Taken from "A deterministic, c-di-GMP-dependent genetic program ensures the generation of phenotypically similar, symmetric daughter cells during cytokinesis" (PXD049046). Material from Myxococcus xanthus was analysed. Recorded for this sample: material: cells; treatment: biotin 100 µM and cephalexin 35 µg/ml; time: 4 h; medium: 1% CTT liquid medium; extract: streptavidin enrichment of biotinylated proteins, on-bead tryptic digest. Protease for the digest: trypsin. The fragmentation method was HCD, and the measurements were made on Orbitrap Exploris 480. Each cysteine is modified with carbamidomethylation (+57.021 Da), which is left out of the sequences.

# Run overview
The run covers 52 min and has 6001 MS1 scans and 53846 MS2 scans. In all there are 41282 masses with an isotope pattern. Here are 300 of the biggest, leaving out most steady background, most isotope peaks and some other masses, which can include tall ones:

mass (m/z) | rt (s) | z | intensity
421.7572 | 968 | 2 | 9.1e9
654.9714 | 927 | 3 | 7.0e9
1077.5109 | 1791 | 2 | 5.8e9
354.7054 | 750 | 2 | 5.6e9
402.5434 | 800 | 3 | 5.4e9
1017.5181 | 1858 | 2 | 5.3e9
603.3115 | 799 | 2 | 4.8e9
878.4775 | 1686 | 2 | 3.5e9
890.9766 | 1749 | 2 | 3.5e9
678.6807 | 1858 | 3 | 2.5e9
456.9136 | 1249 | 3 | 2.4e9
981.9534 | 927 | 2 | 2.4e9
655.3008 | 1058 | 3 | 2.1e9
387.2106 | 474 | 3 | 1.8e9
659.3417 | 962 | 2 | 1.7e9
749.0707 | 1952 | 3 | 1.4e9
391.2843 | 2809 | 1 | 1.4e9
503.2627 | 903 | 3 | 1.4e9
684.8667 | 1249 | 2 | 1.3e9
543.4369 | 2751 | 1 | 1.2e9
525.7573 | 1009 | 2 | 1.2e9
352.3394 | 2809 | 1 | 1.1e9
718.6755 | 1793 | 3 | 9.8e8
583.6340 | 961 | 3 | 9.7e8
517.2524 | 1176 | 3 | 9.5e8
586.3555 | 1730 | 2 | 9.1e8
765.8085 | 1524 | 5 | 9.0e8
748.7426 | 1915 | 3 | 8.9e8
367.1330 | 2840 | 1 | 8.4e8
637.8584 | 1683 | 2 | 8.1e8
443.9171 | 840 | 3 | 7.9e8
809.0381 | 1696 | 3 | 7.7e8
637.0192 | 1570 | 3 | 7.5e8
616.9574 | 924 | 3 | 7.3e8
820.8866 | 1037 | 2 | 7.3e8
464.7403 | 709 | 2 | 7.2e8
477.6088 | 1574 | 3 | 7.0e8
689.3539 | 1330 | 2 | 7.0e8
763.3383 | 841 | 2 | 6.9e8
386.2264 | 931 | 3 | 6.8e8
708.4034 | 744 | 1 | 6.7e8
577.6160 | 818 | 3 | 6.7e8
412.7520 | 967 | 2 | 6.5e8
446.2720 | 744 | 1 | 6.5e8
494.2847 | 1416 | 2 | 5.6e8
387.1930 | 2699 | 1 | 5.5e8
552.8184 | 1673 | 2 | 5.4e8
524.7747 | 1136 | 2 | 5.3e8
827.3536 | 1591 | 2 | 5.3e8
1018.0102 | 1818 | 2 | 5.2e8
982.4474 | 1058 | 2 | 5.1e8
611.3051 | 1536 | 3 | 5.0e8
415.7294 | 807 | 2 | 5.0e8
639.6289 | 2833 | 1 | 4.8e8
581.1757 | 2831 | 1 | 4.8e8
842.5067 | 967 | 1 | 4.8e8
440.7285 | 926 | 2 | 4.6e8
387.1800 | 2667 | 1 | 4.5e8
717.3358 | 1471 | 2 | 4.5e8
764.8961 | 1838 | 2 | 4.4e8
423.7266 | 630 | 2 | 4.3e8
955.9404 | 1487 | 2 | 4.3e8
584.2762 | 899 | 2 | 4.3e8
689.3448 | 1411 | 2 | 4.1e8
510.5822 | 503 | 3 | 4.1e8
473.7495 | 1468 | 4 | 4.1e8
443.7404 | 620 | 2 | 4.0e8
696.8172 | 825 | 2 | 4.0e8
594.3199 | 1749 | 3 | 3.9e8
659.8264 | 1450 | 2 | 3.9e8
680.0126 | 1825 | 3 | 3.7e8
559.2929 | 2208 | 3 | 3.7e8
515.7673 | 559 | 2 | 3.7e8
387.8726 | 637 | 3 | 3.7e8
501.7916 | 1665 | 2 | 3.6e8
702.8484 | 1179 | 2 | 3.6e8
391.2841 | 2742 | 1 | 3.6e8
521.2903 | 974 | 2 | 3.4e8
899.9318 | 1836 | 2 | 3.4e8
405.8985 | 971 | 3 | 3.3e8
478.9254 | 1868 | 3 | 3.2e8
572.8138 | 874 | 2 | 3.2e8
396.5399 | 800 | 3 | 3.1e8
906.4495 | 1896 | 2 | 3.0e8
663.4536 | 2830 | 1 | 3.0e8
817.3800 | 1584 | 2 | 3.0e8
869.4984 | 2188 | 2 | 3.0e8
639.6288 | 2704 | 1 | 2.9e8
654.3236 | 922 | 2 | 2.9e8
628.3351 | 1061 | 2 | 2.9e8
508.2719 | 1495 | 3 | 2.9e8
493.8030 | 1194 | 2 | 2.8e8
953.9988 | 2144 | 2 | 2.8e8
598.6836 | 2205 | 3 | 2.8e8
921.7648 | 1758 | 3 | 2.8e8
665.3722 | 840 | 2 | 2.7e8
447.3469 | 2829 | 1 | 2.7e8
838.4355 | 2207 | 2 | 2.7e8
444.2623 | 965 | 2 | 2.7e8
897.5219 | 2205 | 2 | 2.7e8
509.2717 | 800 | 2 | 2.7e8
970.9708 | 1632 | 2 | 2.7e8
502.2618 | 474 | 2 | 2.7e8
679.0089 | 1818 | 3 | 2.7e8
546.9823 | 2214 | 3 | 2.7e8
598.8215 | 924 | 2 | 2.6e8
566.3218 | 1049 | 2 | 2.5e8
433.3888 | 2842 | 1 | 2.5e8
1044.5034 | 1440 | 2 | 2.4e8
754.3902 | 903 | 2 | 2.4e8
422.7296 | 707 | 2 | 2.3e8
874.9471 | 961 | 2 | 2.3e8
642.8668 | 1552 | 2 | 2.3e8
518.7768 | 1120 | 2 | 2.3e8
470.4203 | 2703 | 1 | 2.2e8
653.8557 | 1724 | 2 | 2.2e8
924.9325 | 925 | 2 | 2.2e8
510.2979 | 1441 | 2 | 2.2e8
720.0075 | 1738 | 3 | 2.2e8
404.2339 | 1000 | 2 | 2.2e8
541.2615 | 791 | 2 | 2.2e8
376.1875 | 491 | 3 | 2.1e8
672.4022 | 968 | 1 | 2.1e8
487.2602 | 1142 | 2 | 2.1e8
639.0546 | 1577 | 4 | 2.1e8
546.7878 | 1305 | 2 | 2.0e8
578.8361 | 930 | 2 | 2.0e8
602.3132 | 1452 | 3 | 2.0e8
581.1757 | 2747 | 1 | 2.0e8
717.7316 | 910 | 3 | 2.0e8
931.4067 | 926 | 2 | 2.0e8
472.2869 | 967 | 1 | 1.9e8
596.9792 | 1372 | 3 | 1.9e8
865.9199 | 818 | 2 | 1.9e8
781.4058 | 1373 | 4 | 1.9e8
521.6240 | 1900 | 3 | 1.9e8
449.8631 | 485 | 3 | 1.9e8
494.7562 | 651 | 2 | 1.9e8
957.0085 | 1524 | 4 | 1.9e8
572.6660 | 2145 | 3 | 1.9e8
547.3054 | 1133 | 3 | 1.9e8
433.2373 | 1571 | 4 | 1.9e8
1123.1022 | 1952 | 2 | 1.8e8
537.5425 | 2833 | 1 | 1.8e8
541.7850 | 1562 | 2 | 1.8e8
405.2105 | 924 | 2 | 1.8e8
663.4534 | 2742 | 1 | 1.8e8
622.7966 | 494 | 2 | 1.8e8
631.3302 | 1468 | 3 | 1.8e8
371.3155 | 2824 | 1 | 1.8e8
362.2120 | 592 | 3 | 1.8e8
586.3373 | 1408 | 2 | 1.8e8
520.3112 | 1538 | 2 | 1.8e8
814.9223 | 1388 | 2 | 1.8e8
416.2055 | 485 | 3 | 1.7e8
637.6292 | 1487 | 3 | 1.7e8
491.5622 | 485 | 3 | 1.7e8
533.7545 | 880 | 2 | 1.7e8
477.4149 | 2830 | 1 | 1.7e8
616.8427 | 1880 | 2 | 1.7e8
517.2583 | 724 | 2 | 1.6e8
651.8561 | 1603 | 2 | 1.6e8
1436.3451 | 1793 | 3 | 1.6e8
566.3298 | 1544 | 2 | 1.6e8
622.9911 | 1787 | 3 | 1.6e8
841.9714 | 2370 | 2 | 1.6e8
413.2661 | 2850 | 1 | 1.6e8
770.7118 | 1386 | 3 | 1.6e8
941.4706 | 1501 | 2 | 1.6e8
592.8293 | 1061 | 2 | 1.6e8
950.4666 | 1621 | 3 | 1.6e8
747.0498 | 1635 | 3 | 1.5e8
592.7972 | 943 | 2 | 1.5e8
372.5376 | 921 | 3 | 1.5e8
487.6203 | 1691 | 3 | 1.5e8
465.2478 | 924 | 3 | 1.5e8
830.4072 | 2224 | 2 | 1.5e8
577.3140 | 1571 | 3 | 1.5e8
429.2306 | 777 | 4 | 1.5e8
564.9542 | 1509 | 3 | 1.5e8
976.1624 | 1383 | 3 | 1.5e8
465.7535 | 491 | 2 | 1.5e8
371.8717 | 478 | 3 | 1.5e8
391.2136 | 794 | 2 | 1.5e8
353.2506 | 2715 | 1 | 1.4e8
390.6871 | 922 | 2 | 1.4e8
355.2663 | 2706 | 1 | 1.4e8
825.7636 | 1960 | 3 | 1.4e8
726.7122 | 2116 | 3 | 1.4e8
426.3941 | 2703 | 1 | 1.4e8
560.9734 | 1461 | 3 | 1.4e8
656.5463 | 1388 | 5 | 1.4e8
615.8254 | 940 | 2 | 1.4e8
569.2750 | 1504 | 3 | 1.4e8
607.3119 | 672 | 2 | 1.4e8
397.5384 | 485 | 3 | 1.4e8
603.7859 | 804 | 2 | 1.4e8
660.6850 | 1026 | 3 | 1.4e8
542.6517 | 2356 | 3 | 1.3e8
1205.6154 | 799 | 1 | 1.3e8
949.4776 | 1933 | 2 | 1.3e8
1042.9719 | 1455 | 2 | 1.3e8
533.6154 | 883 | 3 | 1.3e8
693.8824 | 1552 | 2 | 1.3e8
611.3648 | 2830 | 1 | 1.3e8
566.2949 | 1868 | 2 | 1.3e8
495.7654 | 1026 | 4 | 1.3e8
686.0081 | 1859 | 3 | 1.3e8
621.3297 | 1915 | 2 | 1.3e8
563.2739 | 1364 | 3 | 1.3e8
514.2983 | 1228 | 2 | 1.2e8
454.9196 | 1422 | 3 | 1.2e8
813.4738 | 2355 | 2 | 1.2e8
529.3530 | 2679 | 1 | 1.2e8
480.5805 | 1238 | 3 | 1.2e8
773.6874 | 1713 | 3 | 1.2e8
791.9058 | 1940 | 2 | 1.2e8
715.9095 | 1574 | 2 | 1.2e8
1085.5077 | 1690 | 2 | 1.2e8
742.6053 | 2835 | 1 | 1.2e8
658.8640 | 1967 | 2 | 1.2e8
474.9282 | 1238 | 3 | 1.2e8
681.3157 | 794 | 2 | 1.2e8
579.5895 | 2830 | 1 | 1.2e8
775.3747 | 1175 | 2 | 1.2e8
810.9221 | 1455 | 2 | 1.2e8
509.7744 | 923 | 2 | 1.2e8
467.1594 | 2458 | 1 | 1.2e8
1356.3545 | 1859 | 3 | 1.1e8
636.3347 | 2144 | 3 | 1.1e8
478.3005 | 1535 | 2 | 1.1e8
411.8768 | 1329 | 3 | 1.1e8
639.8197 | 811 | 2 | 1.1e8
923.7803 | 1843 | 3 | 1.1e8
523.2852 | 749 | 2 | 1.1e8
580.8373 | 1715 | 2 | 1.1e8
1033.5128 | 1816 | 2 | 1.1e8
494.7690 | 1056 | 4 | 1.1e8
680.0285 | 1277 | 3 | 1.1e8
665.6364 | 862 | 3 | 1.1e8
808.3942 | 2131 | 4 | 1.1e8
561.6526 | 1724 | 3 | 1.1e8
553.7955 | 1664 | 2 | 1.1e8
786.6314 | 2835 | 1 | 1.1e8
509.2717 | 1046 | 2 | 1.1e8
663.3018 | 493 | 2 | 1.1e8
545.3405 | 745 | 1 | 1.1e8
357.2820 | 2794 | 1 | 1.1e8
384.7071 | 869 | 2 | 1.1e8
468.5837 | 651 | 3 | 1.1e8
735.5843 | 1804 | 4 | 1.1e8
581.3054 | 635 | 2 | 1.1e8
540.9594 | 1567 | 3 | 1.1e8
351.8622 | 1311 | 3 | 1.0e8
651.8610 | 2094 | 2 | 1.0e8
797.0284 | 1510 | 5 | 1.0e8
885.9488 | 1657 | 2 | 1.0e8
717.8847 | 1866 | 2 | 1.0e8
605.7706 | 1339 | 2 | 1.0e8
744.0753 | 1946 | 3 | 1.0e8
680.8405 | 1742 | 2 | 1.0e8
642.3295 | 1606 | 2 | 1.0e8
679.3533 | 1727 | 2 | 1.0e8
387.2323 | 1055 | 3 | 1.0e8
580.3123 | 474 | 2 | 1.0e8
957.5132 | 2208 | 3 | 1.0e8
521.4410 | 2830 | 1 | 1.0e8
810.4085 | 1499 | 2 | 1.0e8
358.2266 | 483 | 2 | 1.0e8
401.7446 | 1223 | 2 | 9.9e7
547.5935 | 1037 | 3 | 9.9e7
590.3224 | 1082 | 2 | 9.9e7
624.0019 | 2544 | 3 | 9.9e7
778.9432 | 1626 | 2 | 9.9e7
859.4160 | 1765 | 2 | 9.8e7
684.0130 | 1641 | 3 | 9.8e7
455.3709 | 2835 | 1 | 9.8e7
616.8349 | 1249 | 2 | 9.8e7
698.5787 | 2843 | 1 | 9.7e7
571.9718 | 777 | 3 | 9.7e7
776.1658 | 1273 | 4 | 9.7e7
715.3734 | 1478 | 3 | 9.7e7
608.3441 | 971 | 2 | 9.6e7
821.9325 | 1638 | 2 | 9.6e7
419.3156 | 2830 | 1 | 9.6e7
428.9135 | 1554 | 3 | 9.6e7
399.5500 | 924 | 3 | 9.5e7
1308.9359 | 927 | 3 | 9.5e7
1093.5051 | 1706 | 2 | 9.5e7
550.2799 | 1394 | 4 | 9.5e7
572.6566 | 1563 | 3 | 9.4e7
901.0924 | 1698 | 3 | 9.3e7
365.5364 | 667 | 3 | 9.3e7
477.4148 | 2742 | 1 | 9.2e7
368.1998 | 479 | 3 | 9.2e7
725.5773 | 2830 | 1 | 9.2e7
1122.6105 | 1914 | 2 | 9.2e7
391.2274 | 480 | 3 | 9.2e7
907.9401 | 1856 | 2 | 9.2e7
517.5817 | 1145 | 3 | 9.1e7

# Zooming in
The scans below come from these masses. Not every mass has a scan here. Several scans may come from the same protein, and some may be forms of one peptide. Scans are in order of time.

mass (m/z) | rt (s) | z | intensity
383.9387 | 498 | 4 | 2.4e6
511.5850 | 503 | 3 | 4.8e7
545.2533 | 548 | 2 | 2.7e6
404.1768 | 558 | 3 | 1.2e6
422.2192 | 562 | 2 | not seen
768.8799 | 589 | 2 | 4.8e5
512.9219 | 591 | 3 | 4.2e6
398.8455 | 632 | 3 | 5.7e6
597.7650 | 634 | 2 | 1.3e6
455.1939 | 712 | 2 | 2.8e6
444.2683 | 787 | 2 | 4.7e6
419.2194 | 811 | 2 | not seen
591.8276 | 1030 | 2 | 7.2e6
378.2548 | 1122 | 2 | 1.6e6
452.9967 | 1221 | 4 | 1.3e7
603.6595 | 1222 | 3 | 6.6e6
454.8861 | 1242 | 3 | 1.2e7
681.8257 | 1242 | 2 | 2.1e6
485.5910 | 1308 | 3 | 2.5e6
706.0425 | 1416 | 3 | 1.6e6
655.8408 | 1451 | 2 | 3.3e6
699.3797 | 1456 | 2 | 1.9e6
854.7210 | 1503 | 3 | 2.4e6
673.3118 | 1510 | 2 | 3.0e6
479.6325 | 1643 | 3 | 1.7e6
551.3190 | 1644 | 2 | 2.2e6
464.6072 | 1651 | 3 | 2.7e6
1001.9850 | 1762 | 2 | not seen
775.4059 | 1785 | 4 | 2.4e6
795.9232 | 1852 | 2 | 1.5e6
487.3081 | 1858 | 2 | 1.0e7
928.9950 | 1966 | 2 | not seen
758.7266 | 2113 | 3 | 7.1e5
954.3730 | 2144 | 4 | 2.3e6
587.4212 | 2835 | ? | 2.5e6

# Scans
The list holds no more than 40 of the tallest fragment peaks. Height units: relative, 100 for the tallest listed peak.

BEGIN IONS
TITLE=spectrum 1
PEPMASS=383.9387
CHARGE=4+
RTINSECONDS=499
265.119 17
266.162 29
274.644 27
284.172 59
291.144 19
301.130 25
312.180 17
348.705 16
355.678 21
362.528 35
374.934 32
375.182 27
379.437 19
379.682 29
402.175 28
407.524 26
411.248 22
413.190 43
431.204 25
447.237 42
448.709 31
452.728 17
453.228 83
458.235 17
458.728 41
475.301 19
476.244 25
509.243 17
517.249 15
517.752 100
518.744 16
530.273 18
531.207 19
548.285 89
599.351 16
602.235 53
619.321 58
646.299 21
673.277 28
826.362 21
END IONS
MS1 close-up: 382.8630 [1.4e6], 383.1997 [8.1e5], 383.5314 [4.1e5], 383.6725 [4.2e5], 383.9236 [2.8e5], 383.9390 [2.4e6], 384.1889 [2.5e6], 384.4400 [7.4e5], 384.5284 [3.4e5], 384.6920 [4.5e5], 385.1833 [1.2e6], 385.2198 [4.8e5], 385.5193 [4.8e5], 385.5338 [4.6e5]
Ions assigned:
mz,ion
284.17,y2 +HK
447.24,y3 +Y
548.29,y4 +T
274.64,y4^2
619.32,y5 +A
407.52,y11^3
646.30,y12^2 +A
431.20,y12^3
266.16,y2-H2O
530.27,y4-H2O
355.68,b7-H2O^2
826.36,b8-NH3
413.19,b8-H2O^2
448.71,b9-H2O^2
379.44,prec-H2O^4
379.68,prec-NH3^4
265.12,TY internal
301.13,YH internal
402.18,TYH internal
Leading candidate: QLAGKDDDAATYHK (90%)
Source protein: Acyl-CoA dehydrogenase (MXAN_4671, Q1D3D6)

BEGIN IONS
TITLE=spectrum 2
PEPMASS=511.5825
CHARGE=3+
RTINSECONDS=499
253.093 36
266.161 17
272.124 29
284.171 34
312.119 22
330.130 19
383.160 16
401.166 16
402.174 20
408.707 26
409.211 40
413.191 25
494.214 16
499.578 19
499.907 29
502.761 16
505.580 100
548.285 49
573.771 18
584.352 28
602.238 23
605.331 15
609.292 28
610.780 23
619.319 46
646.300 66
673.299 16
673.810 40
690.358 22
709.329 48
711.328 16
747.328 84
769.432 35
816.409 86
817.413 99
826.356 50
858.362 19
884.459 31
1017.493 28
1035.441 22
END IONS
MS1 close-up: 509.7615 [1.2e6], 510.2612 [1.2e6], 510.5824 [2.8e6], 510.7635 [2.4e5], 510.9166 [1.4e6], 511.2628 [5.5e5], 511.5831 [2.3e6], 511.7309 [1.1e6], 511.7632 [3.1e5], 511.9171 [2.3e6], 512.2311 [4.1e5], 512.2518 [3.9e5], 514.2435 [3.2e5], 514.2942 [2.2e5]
Same neutral mass as scan 1, at another charge and at about the same time. The peaks in common include that scan's y2, y4, y5 and y12^2.
Ions assigned:
mz,ion
284.17,y2 +HK
548.29,y4 +TY
619.32,y5 +A
690.36,y6 +A
1035.44,y9 +DDD
610.78,y11^2 +GK
646.30,y12^2 +A
266.16,y2-H2O
711.33,b7-NH3
826.36,b8-NH3
413.19,b8-H2O^2
505.58,prec-H2O^3
Leading candidate: QLAGKDDDAATYHK (99%)
Source protein: Acyl-CoA dehydrogenase (MXAN_4671, Q1D3D6)

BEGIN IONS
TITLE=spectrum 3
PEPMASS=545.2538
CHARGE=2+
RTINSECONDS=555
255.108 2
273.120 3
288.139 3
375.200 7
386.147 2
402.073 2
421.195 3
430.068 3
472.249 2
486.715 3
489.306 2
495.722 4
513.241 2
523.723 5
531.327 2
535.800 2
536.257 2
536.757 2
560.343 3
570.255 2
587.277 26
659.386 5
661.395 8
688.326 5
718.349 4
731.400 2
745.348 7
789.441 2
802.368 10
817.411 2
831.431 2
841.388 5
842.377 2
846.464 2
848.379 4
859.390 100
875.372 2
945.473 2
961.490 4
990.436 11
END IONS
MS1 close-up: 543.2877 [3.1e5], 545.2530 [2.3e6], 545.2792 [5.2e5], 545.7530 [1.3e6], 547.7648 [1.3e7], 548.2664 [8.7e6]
Ions assigned:
mz,ion
375.20,y3 +EAR
587.28,y5 +PD
688.33,y6 +T
745.35,y7 +G
802.37,y8 +G
859.39,y9 +G
990.44,y10 +M
495.72,y10^2
288.14,b3 +VMG
570.26,y5-NH3
841.39,y9-H2O
842.38,y9-NH3
421.20,y9-H2O^2
486.72,y10-H2O^2
536.26,prec-H2O^2
273.12,GGGT internal
536.76,prec-H2O^2 isotope
Leading candidate: VMGGGTPDEAR (99%)
Source protein: glutathione transferase (MXAN_1427, Q1DCD9)
Another precursor seems to contribute: GADGQTASLAAK/2 at m/z 545.28, with y5 489.31, y6 560.34, y9 846.46, y10 961.49

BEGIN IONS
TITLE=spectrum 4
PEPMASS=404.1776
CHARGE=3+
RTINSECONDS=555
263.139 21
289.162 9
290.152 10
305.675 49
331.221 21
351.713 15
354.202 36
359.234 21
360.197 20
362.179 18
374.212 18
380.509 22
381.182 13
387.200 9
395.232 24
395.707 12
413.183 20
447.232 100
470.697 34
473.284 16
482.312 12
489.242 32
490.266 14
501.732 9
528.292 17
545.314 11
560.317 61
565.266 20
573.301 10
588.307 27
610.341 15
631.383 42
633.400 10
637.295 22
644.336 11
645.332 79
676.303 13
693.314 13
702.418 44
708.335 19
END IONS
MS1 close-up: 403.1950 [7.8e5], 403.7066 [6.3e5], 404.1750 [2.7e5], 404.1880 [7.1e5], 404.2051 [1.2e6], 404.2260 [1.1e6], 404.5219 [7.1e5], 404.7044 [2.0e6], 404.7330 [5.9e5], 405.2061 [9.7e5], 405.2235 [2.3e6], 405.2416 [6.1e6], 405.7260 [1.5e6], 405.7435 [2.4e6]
Ions assigned:
mz,ion
290.15,y4^2
413.18,y6^2 +MD
470.70,y7^2 +D
676.30,y5-H2O
381.18,y6-CH4SO^2
Leading candidate: GNVDMDM(+15.99)KER (80%); else GNVDM(+15.99)DMKER (10%)
Too few site-determining ions to place the modification firmly.
Source protein: Bactofilin BacO (bacO, Q1D3H1)

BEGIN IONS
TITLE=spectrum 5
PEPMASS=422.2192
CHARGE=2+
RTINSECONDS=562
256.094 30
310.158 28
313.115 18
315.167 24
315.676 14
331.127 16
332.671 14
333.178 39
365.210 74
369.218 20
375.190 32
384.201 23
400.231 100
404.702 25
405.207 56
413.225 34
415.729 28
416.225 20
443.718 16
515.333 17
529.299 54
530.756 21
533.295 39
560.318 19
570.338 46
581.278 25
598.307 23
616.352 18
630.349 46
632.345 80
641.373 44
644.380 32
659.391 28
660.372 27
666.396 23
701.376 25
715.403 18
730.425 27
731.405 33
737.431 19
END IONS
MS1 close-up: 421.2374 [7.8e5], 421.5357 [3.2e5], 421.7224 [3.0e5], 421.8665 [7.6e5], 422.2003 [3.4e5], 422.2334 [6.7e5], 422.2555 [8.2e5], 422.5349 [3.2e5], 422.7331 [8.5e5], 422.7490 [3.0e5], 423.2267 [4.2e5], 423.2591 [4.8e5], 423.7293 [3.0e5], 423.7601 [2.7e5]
Ions assigned:
mz,ion
400.23,y3 +PQR
570.34,y5 +GI
641.37,y6 +A
331.13,b4
256.09,b3-H2O
313.12,b4-H2O
Leading candidate: SDAGIPQR (98%)
Source protein: Uncharacterized protein (MXAN_0716, Q1DED9)

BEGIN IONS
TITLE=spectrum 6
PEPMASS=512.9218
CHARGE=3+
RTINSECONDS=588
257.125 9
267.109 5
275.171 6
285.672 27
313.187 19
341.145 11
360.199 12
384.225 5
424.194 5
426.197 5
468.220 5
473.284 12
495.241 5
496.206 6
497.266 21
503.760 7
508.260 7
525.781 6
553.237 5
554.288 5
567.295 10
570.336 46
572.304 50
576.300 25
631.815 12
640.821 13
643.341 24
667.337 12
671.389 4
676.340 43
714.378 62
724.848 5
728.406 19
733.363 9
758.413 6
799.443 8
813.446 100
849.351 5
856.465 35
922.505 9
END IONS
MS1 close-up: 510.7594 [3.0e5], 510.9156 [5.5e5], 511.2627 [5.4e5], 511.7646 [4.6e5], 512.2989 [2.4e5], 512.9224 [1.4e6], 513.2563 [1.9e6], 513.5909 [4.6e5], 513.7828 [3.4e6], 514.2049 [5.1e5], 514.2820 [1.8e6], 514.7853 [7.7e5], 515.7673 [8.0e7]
Ions assigned:
mz,ion
360.20,y3 +NAR
473.28,y4 +L
570.34,y5 +P
285.67,y5^2
671.39,y6 +T
728.41,y7 +G
799.44,y8 +A
856.47,y9 +G
497.27,y10^2 +H
525.78,y11^2 +G
576.30,y12^2 +T
640.82,y13^2 +E
676.34,y14^2 +A
733.36,y15^2 +N
257.13,b3 +ANA
567.30,y12-H2O^2
631.82,y13-H2O^2
667.34,y14-H2O^2
724.85,y15-NH3^2
849.35,b10-NH3
Leading candidate: ANAETGHGAGTPLNAR (99%)
Source protein: prolyl oligopeptidase (MXAN_3129, Q1D7P1)
Another precursor seems to contribute: NVVAAPAEQK/2 at m/z 513.78, with y2 275.17, b3 313.19, b4 384.23, y5 572.30, y6 643.34, y7 714.38, y8 813.45

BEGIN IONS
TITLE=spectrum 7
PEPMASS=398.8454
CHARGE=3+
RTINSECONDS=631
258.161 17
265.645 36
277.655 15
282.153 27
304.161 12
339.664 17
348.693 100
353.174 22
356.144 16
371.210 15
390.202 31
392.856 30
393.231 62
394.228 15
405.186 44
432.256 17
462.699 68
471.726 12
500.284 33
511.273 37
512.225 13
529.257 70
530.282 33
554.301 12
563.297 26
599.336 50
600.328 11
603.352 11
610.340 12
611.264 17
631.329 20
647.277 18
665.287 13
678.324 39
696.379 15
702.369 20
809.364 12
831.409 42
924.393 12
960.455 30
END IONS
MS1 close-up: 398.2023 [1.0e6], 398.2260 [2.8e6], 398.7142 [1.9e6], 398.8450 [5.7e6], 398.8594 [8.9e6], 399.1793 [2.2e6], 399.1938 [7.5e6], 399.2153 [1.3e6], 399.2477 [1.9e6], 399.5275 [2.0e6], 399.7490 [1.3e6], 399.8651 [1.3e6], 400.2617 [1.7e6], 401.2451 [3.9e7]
Ions assigned:
mz,ion
304.16,y2 +ER
432.26,y3 +K
563.30,y4 +M
282.15,y4^2
678.32,y5 +D
339.66,y5^2
809.36,y6 +M
405.19,y6^2
924.39,y7 +D
462.70,y7^2
Leading candidate: GNVDMDMKER (99%)
Source protein: Bactofilin BacO (bacO, Q1D3H1)
Another precursor seems to contribute: HPEEATHFAR/3 at m/z 398.86, with y4 530.28, y5 631.33, b6 665.29, y6 702.37, y7 831.41, y8 960.46

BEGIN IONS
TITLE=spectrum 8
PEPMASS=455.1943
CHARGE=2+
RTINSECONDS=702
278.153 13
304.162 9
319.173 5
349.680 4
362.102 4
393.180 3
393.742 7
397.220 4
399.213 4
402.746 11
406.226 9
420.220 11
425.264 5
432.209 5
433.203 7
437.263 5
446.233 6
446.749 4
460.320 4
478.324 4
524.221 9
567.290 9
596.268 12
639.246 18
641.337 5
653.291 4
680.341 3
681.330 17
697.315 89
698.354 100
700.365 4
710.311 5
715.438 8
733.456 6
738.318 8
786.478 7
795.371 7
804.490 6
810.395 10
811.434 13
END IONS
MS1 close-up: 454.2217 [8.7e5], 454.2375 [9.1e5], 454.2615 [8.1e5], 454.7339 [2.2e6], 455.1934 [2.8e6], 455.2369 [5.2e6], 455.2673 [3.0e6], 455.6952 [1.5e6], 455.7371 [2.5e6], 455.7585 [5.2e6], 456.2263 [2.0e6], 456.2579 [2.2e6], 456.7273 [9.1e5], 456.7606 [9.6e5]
Relative to scan 7, the neutral mass is about 285.14 Da lighter. Moved by the same mass: scan 7's y4 to 278.15 (y2 here), y5 to 393.18 (y3 here), y6 to 524.22 (y4 here), y7 to 639.25 (y5 here).
Ions assigned:
mz,ion
278.15,y2 +MK
393.18,y3 +D
524.22,y4 +M
639.25,y5 +D
738.32,y6 +V
Leading candidate: GNVDMDMK (90%)
Source protein: Bactofilin BacO (bacO, Q1D3H1)

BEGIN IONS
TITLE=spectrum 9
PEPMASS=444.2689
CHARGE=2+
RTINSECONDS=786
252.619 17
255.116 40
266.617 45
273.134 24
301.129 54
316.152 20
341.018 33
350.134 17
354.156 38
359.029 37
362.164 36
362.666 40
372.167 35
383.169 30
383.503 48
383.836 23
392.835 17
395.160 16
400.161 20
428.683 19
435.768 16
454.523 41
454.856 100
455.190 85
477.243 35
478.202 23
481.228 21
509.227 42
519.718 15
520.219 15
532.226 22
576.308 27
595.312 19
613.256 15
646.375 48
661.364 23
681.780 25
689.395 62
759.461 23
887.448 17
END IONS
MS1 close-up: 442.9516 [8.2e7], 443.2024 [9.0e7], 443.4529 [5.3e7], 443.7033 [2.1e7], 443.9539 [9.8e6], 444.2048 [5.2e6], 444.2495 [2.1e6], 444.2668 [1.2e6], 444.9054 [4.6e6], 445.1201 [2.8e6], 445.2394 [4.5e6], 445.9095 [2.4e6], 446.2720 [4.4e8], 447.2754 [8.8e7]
Ions assigned:
mz,ion
477.24,y5
576.31,y6 +V
689.40,y7 +L
Leading candidate: VVLVTGGSR (90%)
Source protein: 3-oxoacyl-[acyl-carrier-protein] reductase (BHS09_23625, A0AAE6G2J4)

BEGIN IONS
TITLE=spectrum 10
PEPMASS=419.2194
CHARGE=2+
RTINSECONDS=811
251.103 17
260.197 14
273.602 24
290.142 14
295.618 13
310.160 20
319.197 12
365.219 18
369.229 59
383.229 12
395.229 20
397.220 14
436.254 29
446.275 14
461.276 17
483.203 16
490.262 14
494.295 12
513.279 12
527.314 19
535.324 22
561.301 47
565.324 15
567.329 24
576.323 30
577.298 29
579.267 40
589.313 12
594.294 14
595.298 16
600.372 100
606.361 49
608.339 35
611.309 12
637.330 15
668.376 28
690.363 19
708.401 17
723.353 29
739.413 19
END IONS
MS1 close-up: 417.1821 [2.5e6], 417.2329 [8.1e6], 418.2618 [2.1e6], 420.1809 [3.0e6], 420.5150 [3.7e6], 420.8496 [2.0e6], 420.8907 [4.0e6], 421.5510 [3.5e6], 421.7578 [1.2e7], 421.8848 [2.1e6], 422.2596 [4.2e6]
Ions assigned:
mz,ion
365.22,y3 +FAK
436.25,y4 +A
535.32,y5 +V
606.36,y6 +A
Leading candidate: ACAVAFAK (90%)
Source protein: 3-oxoacyl-[acyl-carrier-protein] reductase (BHS09_23625, A0AAE6G2J4)

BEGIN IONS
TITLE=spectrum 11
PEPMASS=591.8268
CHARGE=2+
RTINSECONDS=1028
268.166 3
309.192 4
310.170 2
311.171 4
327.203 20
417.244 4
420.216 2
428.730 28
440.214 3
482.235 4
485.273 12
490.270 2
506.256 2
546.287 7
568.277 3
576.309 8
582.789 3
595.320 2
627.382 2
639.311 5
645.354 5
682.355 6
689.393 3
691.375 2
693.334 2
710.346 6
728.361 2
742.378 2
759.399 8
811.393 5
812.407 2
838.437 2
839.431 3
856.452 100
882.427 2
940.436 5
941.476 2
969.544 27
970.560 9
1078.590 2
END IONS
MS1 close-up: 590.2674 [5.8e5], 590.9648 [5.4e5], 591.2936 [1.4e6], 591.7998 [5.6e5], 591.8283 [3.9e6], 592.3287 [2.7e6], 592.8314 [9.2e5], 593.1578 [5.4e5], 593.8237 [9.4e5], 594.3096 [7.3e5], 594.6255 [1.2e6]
Ions assigned:
mz,ion
417.24,y4
546.29,y5 +E
645.35,y6 +V
759.40,y7 +N
856.45,y8 +P
428.73,y8^2
969.54,y9 +L
485.27,y9^2
327.20,b3 +NVL
742.38,y7-NH3
838.44,y8-H2O
839.43,y8-NH3
420.22,y8-NH3^2
309.19,b3-H2O
311.17,PNV internal
440.21,PNVE internal
639.31,PNVEQA internal
Leading candidate: NVLPNVEQAAK (99%)
Source protein: Acyl-CoA dehydrogenase (MXAN_4671, Q1D3D6)
Another precursor seems to contribute: GALEESIGYSR/2 at m/z 591.29, with y4 482.24, y5 595.32, y6 682.36, y7 811.39, y8 940.44

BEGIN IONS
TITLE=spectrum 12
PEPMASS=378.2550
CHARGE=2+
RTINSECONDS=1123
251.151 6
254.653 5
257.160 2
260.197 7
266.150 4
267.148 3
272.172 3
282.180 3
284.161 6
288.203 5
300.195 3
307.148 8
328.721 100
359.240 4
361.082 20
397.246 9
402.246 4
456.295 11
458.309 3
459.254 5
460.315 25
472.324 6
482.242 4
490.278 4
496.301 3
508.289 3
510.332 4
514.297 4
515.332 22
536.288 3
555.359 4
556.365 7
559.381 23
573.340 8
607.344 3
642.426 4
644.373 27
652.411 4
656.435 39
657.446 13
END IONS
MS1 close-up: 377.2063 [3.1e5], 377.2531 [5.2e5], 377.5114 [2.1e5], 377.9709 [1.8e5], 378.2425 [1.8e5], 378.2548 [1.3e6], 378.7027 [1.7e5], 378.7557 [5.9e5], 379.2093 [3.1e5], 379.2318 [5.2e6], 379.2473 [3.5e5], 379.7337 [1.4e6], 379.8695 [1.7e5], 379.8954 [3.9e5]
Ions assigned:
mz,ion
260.20,y2 +LK
460.32,y4 +SI
559.38,y5 +V
656.44,y6 +P
328.72,y6^2
266.15,PVS-H2O internal
284.16,PVS internal
397.25,PVSI internal
510.33,PVSIL internal
Leading candidate: VPVSILK (65%)
Source protein: prolyl oligopeptidase (MXAN_3129, Q1D7P1), if the peptide is right

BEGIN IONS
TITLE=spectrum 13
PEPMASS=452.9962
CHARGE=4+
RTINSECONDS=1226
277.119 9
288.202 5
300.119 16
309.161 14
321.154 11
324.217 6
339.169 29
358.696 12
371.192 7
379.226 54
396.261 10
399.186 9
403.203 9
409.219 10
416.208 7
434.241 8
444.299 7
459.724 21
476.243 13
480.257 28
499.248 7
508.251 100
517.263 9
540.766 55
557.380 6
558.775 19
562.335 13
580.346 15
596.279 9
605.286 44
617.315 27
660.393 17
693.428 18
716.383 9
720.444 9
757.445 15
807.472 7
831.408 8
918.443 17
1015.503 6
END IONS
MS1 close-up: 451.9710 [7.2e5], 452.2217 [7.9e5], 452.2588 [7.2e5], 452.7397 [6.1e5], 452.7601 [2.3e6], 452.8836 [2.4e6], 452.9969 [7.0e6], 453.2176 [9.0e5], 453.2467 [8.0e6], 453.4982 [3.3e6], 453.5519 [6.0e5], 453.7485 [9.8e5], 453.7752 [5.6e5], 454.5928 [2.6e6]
Ions assigned:
mz,ion
409.22,y3 +YAR
480.26,y4 +A
617.32,y5 +H
309.16,y5^2
716.38,y6 +V
358.70,y6^2
831.41,y7 +D
416.21,y7^2
918.44,y8 +S
459.72,y8^2
1015.50,y9 +P
508.25,y9^2
339.17,y9^3
558.78,y10^2 +T
396.26,b4
580.35,b6 +PS
693.43,b7 +L
499.25,y9-H2O^2
562.34,b6-H2O
300.12,PSD internal
399.19,PSDV internal
Leading candidate: KLPGPSLTPSDVHAYAR (99%)
Source protein: glutathione transferase (MXAN_1427, Q1DCD9)

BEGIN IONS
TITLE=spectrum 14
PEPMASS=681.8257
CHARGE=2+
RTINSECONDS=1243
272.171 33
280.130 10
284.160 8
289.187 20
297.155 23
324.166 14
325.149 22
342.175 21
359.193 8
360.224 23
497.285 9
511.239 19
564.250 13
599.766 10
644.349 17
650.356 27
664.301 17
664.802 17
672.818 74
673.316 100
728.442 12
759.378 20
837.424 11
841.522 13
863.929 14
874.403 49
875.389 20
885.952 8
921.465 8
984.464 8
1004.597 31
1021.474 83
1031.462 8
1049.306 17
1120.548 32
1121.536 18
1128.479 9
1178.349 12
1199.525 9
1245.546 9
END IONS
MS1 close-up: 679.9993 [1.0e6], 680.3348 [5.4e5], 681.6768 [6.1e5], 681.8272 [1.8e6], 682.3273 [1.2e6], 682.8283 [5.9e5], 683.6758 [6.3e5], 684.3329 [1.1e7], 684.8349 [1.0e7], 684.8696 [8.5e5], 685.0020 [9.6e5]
Ions assigned:
mz,ion
289.19,y3 +AAK
360.22,y4 +A
497.29,y5 +H
644.35,y6 +F
759.38,y7 +D
874.40,y8 +D
1021.47,y9 +F
511.24,y9^2
1120.55,y10 +V
342.18,b3 +QNV
324.17,b3-H2O
325.15,b3-NH3
1128.48,b10-NH3
564.25,b10-H2O^2
1199.53,b11-NH3
599.77,b11-H2O^2
672.82,prec-H2O^2
673.32,prec-NH3^2
Leading candidate: QNVFDDFHAAAK (99%)
Source protein: prolyl oligopeptidase (MXAN_3129, Q1D7P1)

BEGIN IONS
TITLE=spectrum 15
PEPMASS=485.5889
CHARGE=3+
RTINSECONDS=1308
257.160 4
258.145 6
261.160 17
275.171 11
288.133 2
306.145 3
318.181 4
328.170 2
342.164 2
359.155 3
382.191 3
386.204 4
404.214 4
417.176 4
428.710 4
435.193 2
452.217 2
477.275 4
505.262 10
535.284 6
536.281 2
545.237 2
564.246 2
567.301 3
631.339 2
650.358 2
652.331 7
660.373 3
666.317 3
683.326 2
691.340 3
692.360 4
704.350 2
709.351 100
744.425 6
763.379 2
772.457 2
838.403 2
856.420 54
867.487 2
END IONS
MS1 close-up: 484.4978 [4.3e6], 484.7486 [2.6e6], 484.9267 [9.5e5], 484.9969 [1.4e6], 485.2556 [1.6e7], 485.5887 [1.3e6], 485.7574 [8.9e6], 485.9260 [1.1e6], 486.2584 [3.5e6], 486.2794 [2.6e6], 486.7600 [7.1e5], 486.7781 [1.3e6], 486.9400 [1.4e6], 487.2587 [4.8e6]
Ions assigned:
mz,ion
535.28,y5
666.32,y6 +M
763.38,y7 +P
382.19,y7^2
Leading candidate: MKVYGLPMSTATR (90%)
Source protein: glutathione transferase (MXAN_1427, Q1DCD9)
Another precursor seems to contribute: IFGFTEQK/2 at m/z 485.26, with b2 261.16, y2 275.17, b3 318.18, y3 404.21, y4 505.26, y5 652.33, y6 709.35, y7 856.42

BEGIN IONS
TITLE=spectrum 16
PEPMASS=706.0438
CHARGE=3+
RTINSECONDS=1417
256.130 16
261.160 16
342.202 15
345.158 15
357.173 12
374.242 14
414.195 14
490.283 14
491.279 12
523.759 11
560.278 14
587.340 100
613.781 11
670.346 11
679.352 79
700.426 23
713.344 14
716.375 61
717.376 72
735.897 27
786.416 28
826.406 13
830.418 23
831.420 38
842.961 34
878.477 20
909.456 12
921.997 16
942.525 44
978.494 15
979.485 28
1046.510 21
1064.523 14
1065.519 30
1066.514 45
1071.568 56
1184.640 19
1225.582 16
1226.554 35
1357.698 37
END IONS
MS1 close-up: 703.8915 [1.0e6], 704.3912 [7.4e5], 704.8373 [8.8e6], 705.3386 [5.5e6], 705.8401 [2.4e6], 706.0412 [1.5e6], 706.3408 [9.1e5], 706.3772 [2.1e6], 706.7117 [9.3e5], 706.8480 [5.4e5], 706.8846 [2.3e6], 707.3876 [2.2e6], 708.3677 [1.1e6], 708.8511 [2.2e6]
Ions assigned:
mz,ion
491.28,y5
909.46,y9
1046.51,y10 +H
523.76,y10^2
1357.70,y13 +PTL
679.35,y13^2
735.90,y14^2 +L
786.42,y15^2 +T
842.96,y16^2 +L
878.48,y17^2 +A
922.00,y18^2 +S
670.35,y13-H2O^2
256.13,b3-H2O
414.20,b5-H2O
Leading candidate: ATTSALTLPTLHESTTSSGLK (90%)
Source protein: Peptidase M16 (BHS09_18310, A0AAE6G0Z8)

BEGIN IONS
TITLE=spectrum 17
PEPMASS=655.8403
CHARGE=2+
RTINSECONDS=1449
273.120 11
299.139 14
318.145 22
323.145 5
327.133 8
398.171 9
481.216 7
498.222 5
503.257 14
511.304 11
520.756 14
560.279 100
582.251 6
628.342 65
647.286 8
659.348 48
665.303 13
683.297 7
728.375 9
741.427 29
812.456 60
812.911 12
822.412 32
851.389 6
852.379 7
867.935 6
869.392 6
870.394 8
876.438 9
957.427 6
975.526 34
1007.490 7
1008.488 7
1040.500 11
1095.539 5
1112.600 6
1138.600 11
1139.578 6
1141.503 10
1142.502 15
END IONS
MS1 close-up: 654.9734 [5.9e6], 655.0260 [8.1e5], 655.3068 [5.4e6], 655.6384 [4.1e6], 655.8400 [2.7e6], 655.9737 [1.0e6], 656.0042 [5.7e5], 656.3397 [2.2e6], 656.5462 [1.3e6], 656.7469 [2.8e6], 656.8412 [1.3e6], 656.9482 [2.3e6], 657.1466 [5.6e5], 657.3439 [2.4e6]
Ions assigned:
mz,ion
628.34,y5
741.43,y6 +L
812.46,y7 +A
975.53,y8 +Y
1138.60,y9 +Y
318.15,b3-H2O
398.17,YYA internal
Leading candidate: ATYYALPNLER (99%)
Source protein: ABC transporter permease (BHS09_28920, A0AAE6G4A7)
Another precursor seems to contribute: NAHSATTWSGQYVGGAEAR/3 at m/z 654.97, with b3 323.15, b5 481.22, y5 503.26, y6 560.28, y7 659.35, y8 822.41, b8 869.39, y10 1007.49, b11 1141.50

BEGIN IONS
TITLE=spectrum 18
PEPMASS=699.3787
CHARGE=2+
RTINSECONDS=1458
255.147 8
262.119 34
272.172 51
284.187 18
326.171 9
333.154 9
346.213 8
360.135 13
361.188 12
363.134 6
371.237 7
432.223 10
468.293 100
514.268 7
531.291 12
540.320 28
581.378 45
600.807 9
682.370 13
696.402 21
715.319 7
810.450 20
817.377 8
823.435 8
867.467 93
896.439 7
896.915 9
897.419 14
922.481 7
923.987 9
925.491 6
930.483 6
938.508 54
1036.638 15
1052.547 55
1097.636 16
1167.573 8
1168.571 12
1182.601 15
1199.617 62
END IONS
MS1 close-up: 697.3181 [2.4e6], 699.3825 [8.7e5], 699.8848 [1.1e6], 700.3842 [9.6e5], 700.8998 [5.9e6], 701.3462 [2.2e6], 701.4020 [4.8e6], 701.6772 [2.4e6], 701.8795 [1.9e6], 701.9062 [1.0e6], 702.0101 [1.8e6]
Ions assigned:
mz,ion
272.17,y2 +PR
371.24,y3 +V
468.29,y4 +P
581.38,y5 +I
696.40,y6 +D
810.45,y7 +N
867.47,y8 +G
938.51,y9 +A
1052.55,y10 +N
1199.62,y11 +F
346.21,b3 +VVF
531.29,b5 +NA
817.38,b8 +GND
255.15,y2-NH3
1182.60,y11-NH3
514.27,b5-NH3
262.12,FN internal
326.17,DIP internal
333.15,FNA internal
361.19,VFN internal
432.22,VFNA internal
Leading candidate: VVFNAGNDIPVPR (99%)
Source protein: Peptidase M1 membrane alanine aminopeptidase domain-containing protein (HNV28_20455, A0A7Y4MSM6)

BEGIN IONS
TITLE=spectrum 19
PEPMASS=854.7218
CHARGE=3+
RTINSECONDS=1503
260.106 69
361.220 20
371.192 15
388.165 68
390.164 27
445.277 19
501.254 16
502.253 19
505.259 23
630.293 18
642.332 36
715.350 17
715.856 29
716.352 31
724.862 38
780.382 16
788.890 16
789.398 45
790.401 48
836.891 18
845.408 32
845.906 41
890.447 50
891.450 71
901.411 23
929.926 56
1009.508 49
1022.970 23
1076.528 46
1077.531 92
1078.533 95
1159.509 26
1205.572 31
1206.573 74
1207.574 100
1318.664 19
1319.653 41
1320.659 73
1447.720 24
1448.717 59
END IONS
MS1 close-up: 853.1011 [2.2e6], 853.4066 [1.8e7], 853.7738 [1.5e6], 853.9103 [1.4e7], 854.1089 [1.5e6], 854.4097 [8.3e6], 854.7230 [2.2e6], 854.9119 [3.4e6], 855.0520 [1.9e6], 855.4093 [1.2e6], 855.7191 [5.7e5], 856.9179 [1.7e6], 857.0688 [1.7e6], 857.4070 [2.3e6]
Ions assigned:
mz,ion
445.28,y5
1009.51,y11
505.26,y11^2
901.41,y18^2
929.93,y19^2 +G
1022.97,y20^2 +W
1159.51,y23^2 +N(+0.98)GT
Leading candidate: MLN(+0.98)GTWGGTMCLTEPHAGSDVGAAK (85%); else MLNGTWGGTMCLTEPHAGSDVGAAK as its M+1 isotope (5%)
The 1 Da shift has two readings: isotope or deamidation.
Source protein: Acyl-CoA dehydrogenase (MXAN_4671, Q1D3D6)

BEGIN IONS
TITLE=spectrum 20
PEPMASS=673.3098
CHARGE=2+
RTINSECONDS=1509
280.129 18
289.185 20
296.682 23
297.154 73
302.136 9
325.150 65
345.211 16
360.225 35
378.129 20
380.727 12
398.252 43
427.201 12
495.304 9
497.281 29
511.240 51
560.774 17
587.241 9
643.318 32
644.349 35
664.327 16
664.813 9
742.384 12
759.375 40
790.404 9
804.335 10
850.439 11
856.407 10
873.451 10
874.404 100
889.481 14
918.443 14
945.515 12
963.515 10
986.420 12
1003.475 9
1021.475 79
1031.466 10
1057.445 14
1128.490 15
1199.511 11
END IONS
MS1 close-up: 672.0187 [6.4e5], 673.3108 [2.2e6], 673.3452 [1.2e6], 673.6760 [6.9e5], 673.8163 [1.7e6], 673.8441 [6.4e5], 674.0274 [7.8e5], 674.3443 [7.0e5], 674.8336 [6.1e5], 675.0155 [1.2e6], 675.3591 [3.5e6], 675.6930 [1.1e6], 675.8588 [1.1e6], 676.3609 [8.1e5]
Relative to scan 14, this peptide measures about 17.03 Da lighter. Shared peaks include that scan's y3, y4, y5, y6, y7, y8, y9 and y9^2. Moved by the same mass: scan 14's b3 to 325.15.
Ions assigned:
mz,ion
289.19,y3 +AAK
360.23,y4 +A
497.28,y5 +H
644.35,y6 +F
759.38,y7 +D
874.40,y8 +D
1021.48,y9 +F
511.24,y9^2
560.77,y10^2 +V
325.15,b3 +(-17.03)-QNV
587.24,b5 +FD
1057.45,b9
1128.49,b10 +A
1199.51,b11 +A
856.41,y8-H2O
1003.48,y9-H2O
297.15,a3
378.13,FDD internal
Leading candidate: (-17.03)-QNVFDDFHAAAK (99%)
Source protein: prolyl oligopeptidase (MXAN_3129, Q1D7P1)

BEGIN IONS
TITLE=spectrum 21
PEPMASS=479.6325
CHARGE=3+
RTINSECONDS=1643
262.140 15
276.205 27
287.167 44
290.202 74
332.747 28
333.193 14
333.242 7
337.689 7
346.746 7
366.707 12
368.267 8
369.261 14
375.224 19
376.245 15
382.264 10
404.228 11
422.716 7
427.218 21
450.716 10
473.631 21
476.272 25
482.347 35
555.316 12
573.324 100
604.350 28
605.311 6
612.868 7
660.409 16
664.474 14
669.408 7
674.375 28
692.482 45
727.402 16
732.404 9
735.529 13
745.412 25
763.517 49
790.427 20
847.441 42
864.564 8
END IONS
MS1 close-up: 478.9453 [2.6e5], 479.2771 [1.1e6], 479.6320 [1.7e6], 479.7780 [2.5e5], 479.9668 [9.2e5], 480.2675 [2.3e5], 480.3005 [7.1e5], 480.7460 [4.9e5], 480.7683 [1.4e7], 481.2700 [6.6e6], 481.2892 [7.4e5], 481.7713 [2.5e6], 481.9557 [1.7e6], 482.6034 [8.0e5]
Ions assigned:
mz,ion
262.14,y2 +DK
375.22,y3 +L
476.27,y4 +T
573.32,y5 +P
287.17,y5^2
674.38,y6 +T
337.69,y6^2
745.41,y7 +A
612.87,y11^2
669.41,y12^2 +L
369.26,b3 +VLR
482.35,b4 +L
290.20,b5^2 +P
692.48,b6 +L
346.75,b6^2
763.52,b7 +A
382.26,b7^2
864.56,b8 +T
555.32,y5-H2O
727.40,y7-H2O
604.35,y11-NH3^2
660.41,y12-H2O^2
735.53,a7
473.63,prec-H2O^3
427.22,PTLD internal
Leading candidate: VLRLPLATPTLDK (99%)
Source protein: prolyl oligopeptidase (MXAN_3129, Q1D7P1)

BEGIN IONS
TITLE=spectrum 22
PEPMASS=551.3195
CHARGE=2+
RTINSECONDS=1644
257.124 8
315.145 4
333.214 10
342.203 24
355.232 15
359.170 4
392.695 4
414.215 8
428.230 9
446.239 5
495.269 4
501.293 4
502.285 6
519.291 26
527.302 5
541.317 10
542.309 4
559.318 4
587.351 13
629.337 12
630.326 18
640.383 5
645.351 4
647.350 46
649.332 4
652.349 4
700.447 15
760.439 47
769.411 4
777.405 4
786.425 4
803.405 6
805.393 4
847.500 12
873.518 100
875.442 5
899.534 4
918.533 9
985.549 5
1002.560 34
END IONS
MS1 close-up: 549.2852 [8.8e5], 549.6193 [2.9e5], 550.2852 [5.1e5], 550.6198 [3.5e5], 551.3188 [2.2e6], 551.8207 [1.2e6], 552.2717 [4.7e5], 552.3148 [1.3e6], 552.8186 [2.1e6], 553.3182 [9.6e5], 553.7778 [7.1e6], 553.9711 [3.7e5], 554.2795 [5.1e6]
Ions assigned:
mz,ion
333.21,y3 +VSK
519.29,y4 +W
647.35,y5 +Q
760.44,y6 +I
873.52,y7 +L
1002.56,y8 +E
342.20,b3 +VEL
769.41,b6 +IQW
629.34,y5-H2O
630.33,y5-NH3
985.55,y8-NH3
542.31,prec-H2O^2
315.15,QW internal
355.23,LIQ internal
414.22,QWV internal
428.23,IQW internal
Leading candidate: VELIQWVSK (99%)
Source protein: ABC transporter permease (BHS09_28920, A0AAE6G4A7)

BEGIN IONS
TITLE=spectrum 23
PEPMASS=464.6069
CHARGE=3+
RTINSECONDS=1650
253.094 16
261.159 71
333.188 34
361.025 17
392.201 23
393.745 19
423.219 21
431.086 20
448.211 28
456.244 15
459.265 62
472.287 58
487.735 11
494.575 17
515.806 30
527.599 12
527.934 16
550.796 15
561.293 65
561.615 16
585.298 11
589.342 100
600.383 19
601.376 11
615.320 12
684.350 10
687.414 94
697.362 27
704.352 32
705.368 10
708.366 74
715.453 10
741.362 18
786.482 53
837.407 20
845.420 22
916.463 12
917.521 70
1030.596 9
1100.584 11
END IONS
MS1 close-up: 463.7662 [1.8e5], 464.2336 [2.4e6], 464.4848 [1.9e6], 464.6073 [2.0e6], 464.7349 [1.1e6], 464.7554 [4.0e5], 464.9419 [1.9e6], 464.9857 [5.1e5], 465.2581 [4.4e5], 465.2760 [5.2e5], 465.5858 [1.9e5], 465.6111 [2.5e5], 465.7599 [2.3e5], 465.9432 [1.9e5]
Ions assigned:
mz,ion
472.29,y4
600.38,y5 +K
687.41,y6 +S
786.48,y7 +V
393.75,y7^2
917.52,y8 +M
459.27,y8^2
515.81,y9^2 +L
589.34,y10^2 +F
261.16,IF internal
392.20,FLM internal
Leading candidate: TIFLMVSKPLSR (99%)
Source protein: ABC transporter permease (BHS09_28920, A0AAE6G4A7)
Another precursor seems to contribute: TATVDHEALAHFLDSAR/4 at m/z 464.23, with y3 333.19, y4 448.21, y6 708.37, y7 845.42, y8 916.46, y10 1100.58

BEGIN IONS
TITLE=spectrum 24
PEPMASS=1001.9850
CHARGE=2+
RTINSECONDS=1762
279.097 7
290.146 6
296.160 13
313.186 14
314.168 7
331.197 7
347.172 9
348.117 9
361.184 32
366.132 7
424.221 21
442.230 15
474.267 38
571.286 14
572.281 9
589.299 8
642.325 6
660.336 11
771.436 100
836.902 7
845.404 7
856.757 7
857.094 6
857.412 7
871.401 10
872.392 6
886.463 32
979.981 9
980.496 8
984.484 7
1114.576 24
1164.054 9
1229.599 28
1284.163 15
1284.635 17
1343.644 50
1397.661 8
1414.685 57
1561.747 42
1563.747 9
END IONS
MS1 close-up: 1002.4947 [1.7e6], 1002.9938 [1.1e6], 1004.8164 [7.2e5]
Ions assigned:
mz,ion
290.15,y2 +DR
361.18,y3 +A
474.27,y4 +I
771.44,y7 +PSI
886.46,y8 +D
1114.58,y10 +LD
1229.60,y11 +D
1343.64,y12 +N
1414.69,y13 +A
1561.75,y14 +F
845.40,y15^2 +Q
314.17,b3 +ELA
442.23,b4 +Q
589.30,b5 +F
660.34,b6 +A
1397.66,y13-NH3
836.90,y15-NH3^2
296.16,b3-H2O
424.22,b4-H2O
571.29,b5-H2O
642.33,b6-H2O
871.40,b8-H2O
984.48,b9-H2O
313.19,LAQ internal
347.17,AQF internal
Leading candidate: ELAQFANDLDDPSIIADR (99%)
Source protein: Peptidase M16 (BHS09_18310, A0AAE6G0Z8)

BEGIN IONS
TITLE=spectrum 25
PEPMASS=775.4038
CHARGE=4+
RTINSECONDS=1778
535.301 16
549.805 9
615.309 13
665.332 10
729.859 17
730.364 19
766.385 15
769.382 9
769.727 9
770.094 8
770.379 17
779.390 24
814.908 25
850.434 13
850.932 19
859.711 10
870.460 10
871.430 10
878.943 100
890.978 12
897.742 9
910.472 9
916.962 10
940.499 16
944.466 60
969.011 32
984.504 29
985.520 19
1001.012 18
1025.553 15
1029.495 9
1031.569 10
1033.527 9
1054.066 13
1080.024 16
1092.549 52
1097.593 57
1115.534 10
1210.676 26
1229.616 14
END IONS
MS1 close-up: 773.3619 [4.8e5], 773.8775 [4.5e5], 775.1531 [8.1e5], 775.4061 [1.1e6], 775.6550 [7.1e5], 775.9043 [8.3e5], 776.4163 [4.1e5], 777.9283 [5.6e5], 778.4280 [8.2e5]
Ions assigned:
mz,ion
1092.55,y10
1229.62,y11 +H
615.31,y11^2
729.86,y13^2 +TQ
779.39,y14^2 +V
814.91,y15^2 +A
850.43,y16^2 +A
878.94,y17^2 +G
944.47,y18^2 +M
1001.01,y19^2 +L
870.46,b9
984.50,b11 +GG
1097.59,b12 +L
1210.68,b13 +L
770.38,y14-H2O^2
910.47,b10-NH3
730.36,y13^2 isotope
850.93,y16^2 isotope
Leading candidate: KLAIQGGSN(+0.98)GGLLMGAAVTQHPEMYGAVVAR as its M+1 isotope (85%)
Source protein: prolyl oligopeptidase (MXAN_3129, Q1D7P1)

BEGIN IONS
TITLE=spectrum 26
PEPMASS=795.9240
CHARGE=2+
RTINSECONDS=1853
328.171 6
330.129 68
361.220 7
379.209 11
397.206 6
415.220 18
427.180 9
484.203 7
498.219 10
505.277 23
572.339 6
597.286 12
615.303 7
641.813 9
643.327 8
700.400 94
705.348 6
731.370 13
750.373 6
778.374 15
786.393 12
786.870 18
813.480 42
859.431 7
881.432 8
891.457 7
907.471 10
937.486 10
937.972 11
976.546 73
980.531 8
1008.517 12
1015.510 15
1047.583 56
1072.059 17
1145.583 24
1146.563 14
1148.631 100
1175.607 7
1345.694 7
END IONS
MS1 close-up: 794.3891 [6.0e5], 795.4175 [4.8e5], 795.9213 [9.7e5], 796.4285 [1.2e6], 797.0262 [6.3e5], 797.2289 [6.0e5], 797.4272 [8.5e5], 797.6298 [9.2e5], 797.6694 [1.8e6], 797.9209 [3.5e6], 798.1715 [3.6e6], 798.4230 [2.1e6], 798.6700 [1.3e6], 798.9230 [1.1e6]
Ions assigned:
mz,ion
361.22,y3 +SVR
700.40,y6 +PLE
813.48,y7 +I
976.55,y8 +Y
1047.58,y9 +A
1148.63,y10 +T
330.13,b3 +VDD
615.30,b6 +ITA
891.46,b8 +YI
597.29,b6-H2O
Leading candidate: VDDITAYIPLESVR (99%)
Source protein: Peptidase M1 membrane alanine aminopeptidase domain-containing protein (HNV28_20455, A0A7Y4MSM6)

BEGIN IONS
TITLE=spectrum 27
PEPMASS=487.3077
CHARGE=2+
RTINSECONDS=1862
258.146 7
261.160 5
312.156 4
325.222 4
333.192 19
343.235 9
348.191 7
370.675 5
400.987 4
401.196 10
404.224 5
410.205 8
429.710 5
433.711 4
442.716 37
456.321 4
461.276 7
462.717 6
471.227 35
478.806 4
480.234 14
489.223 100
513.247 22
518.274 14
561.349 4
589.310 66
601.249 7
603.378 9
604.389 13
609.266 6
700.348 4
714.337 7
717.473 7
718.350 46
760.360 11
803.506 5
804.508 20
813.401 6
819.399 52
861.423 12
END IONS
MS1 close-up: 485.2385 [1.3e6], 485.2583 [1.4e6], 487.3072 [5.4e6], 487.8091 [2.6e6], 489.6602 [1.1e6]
Ions assigned:
mz,ion
343.24,y3 +VPK
456.32,y4 +I
803.51,y7 +SLF
258.15,b3 +GLS
325.22,y3-H2O
Leading candidate: GLSLFIVPK (90%)
Source protein: Acyl-CoA dehydrogenase (MXAN_4671, Q1D3D6)

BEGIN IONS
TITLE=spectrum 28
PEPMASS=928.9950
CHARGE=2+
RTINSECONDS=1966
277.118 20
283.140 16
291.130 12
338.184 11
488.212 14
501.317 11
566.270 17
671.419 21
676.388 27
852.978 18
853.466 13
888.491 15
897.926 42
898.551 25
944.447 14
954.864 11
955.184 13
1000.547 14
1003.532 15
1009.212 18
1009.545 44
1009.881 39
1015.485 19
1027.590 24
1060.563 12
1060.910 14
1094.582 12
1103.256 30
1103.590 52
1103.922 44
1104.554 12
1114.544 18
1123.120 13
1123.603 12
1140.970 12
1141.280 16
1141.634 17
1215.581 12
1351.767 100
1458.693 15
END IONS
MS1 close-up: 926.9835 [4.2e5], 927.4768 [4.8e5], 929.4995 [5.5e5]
Ions assigned:
mz,ion
501.32,y5
671.42,y7 +GL
898.55,y10 +GAV
1027.59,y11 +E
1351.77,y14 +PNL
676.39,y14^2
277.12,b2 +FE
488.21,b5-H2O
Leading candidate: FEAGTPNLEGAVGLAAAIR (85%)
Source protein: Cysteine desulfurase (BHS09_05945, A0AAE6FX60)

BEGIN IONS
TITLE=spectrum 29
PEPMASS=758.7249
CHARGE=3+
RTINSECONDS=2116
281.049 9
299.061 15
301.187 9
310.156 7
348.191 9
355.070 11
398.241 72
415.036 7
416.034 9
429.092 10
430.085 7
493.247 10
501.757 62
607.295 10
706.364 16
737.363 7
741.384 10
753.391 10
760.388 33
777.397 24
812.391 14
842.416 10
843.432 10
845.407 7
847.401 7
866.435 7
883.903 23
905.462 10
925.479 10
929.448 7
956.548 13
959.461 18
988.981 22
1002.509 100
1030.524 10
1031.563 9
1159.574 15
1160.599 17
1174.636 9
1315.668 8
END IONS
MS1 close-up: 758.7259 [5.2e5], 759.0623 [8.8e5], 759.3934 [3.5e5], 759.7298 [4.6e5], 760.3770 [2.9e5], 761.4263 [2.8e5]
Ions assigned:
mz,ion
607.30,y5
706.36,y6 +V
777.40,y7 +A
905.46,y8 +Q
1002.51,y9 +P
501.76,y9^2
1315.67,y12 +AEL
348.19,b3 +YAL
1030.52,b10
1159.57,b11 +E
493.25,y9-NH3^2
842.42,b8-H2O
Leading candidate: YALPAGWTVAELPQAVEETTK (90%)
Source protein: Cell division protein FtsK (BHS09_06125, A0AAE6FWP8)

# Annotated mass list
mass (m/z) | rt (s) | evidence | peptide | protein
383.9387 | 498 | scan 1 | QLAGKDDDAATYHK | Acyl-CoA dehydrogenase (Q1D3D6)
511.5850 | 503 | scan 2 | QLAGKDDDAATYHK | Acyl-CoA dehydrogenase (Q1D3D6)
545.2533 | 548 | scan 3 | VMGGGTPDEAR | glutathione transferase (Q1DCD9)
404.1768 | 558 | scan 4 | GNVDMDM(+15.99)KER (site uncertain) | bacO
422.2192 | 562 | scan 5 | SDAGIPQR | Uncharacterized protein (Q1DED9)
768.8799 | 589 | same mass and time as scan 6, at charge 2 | ANAETGHGAGTPLNAR | prolyl oligopeptidase (Q1D7P1)
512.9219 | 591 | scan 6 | ANAETGHGAGTPLNAR | prolyl oligopeptidase (Q1D7P1)
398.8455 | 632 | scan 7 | GNVDMDMKER | bacO
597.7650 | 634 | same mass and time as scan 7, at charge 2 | GNVDMDMKER | bacO
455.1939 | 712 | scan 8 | GNVDMDMK | bacO
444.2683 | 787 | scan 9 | VVLVTGGSR | 3-oxoacyl-[acyl-carrier-protein] reductase (A0AAE6G2J4)
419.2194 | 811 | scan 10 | ACAVAFAK | 3-oxoacyl-[acyl-carrier-protein] reductase (A0AAE6G2J4)
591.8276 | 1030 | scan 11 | NVLPNVEQAAK | Acyl-CoA dehydrogenase (Q1D3D6)
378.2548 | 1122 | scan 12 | VPVSILK (uncertain) | prolyl oligopeptidase (Q1D7P1), if the peptide is right
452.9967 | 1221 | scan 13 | KLPGPSLTPSDVHAYAR | glutathione transferase (Q1DCD9)
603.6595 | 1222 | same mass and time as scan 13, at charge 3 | KLPGPSLTPSDVHAYAR | glutathione transferase (Q1DCD9)
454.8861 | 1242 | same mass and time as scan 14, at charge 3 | QNVFDDFHAAAK | prolyl oligopeptidase (Q1D7P1)
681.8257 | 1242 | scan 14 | QNVFDDFHAAAK | prolyl oligopeptidase (Q1D7P1)
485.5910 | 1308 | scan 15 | MKVYGLPMSTATR | glutathione transferase (Q1DCD9)
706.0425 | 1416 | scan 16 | ATTSALTLPTLHESTTSSGLK | Peptidase M16 (A0AAE6G0Z8)
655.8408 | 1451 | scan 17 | ATYYALPNLER | ABC transporter permease (A0AAE6G4A7)
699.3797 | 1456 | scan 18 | VVFNAGNDIPVPR | Peptidase M1 membrane alanine aminopeptidase domain-containing protein (A0A7Y4MSM6)
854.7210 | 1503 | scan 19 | MLN(+0.98)GTWGGTMCLTEPHAGSDVGAAK | Acyl-CoA dehydrogenase (Q1D3D6)
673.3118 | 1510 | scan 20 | (-17.03)-QNVFDDFHAAAK | prolyl oligopeptidase (Q1D7P1)
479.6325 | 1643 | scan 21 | VLRLPLATPTLDK | prolyl oligopeptidase (Q1D7P1)
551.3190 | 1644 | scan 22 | VELIQWVSK | ABC transporter permease (A0AAE6G4A7)
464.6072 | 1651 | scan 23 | TIFLMVSKPLSR | ABC transporter permease (A0AAE6G4A7)
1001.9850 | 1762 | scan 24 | ELAQFANDLDDPSIIADR | Peptidase M16 (A0AAE6G0Z8)
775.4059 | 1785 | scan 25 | KLAIQGGSN(+0.98)GGLLMGAAVTQHPEMYGAVVAR as its M+1 isotope | prolyl oligopeptidase (Q1D7P1)
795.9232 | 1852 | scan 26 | VDDITAYIPLESVR | Peptidase M1 membrane alanine aminopeptidase domain-containing protein (A0A7Y4MSM6)
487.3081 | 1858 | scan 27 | GLSLFIVPK | Acyl-CoA dehydrogenase (Q1D3D6)
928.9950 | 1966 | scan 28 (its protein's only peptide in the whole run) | FEAGTPNLEGAVGLAAAIR | Cysteine desulfurase (A0AAE6FX60) (rests on one peptide)
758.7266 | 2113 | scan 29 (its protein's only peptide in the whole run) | YALPAGWTVAELPQAVEETTK | Cell division protein FtsK (A0AAE6FWP8) (rests on one peptide)
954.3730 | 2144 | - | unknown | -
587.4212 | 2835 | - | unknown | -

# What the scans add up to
- Scans 1, 2, 11, 19 and 27: 4 peptides of Acyl-CoA dehydrogenase (MXAN_4671, Q1D3D6). These scans cover residues 157-181, 229-237, 383-396 and 584-594 of its 614 residues.
- Scans 3, 13 and 15: 3 peptides of glutathione transferase (MXAN_1427, Q1DCD9). These scans cover residues 1-13, 76-92 and 120-130 of its 208 residues.
- Scans 4, 7 and 8: 2 peptides of Bactofilin BacO (bacO, Q1D3H1). These scans cover residues 117-126 of its 126 residues.
- Scans 6, 14, 20, 21 and 25: 4 peptides of prolyl oligopeptidase (MXAN_3129, Q1D7P1). These scans cover residues 341-353, 546-557, 569-599 and 688-703 of its 735 residues. Scan 12 may belong here too.
- Scans 9 and 10: 2 peptides of 3-oxoacyl-[acyl-carrier-protein] reductase (BHS09_23625, A0AAE6G2J4). These scans cover residues 8-16 and 21-28 of its 249 residues.
- Scans 16 and 24: 2 peptides of Peptidase M16 (BHS09_18310, A0AAE6G0Z8). These scans cover residues 44-64 and 175-192 of its 485 residues.
- Scans 17, 22 and 23: 3 peptides of ABC transporter permease (BHS09_28920, A0AAE6G4A7). These scans cover residues 82-93 and 190-209 of its 255 residues.
- Scans 18 and 26: 2 peptides of Peptidase M1 membrane alanine aminopeptidase domain-containing protein (HNV28_20455, A0A7Y4MSM6). These scans cover residues 190-203 and 892-904 of its 1105 residues.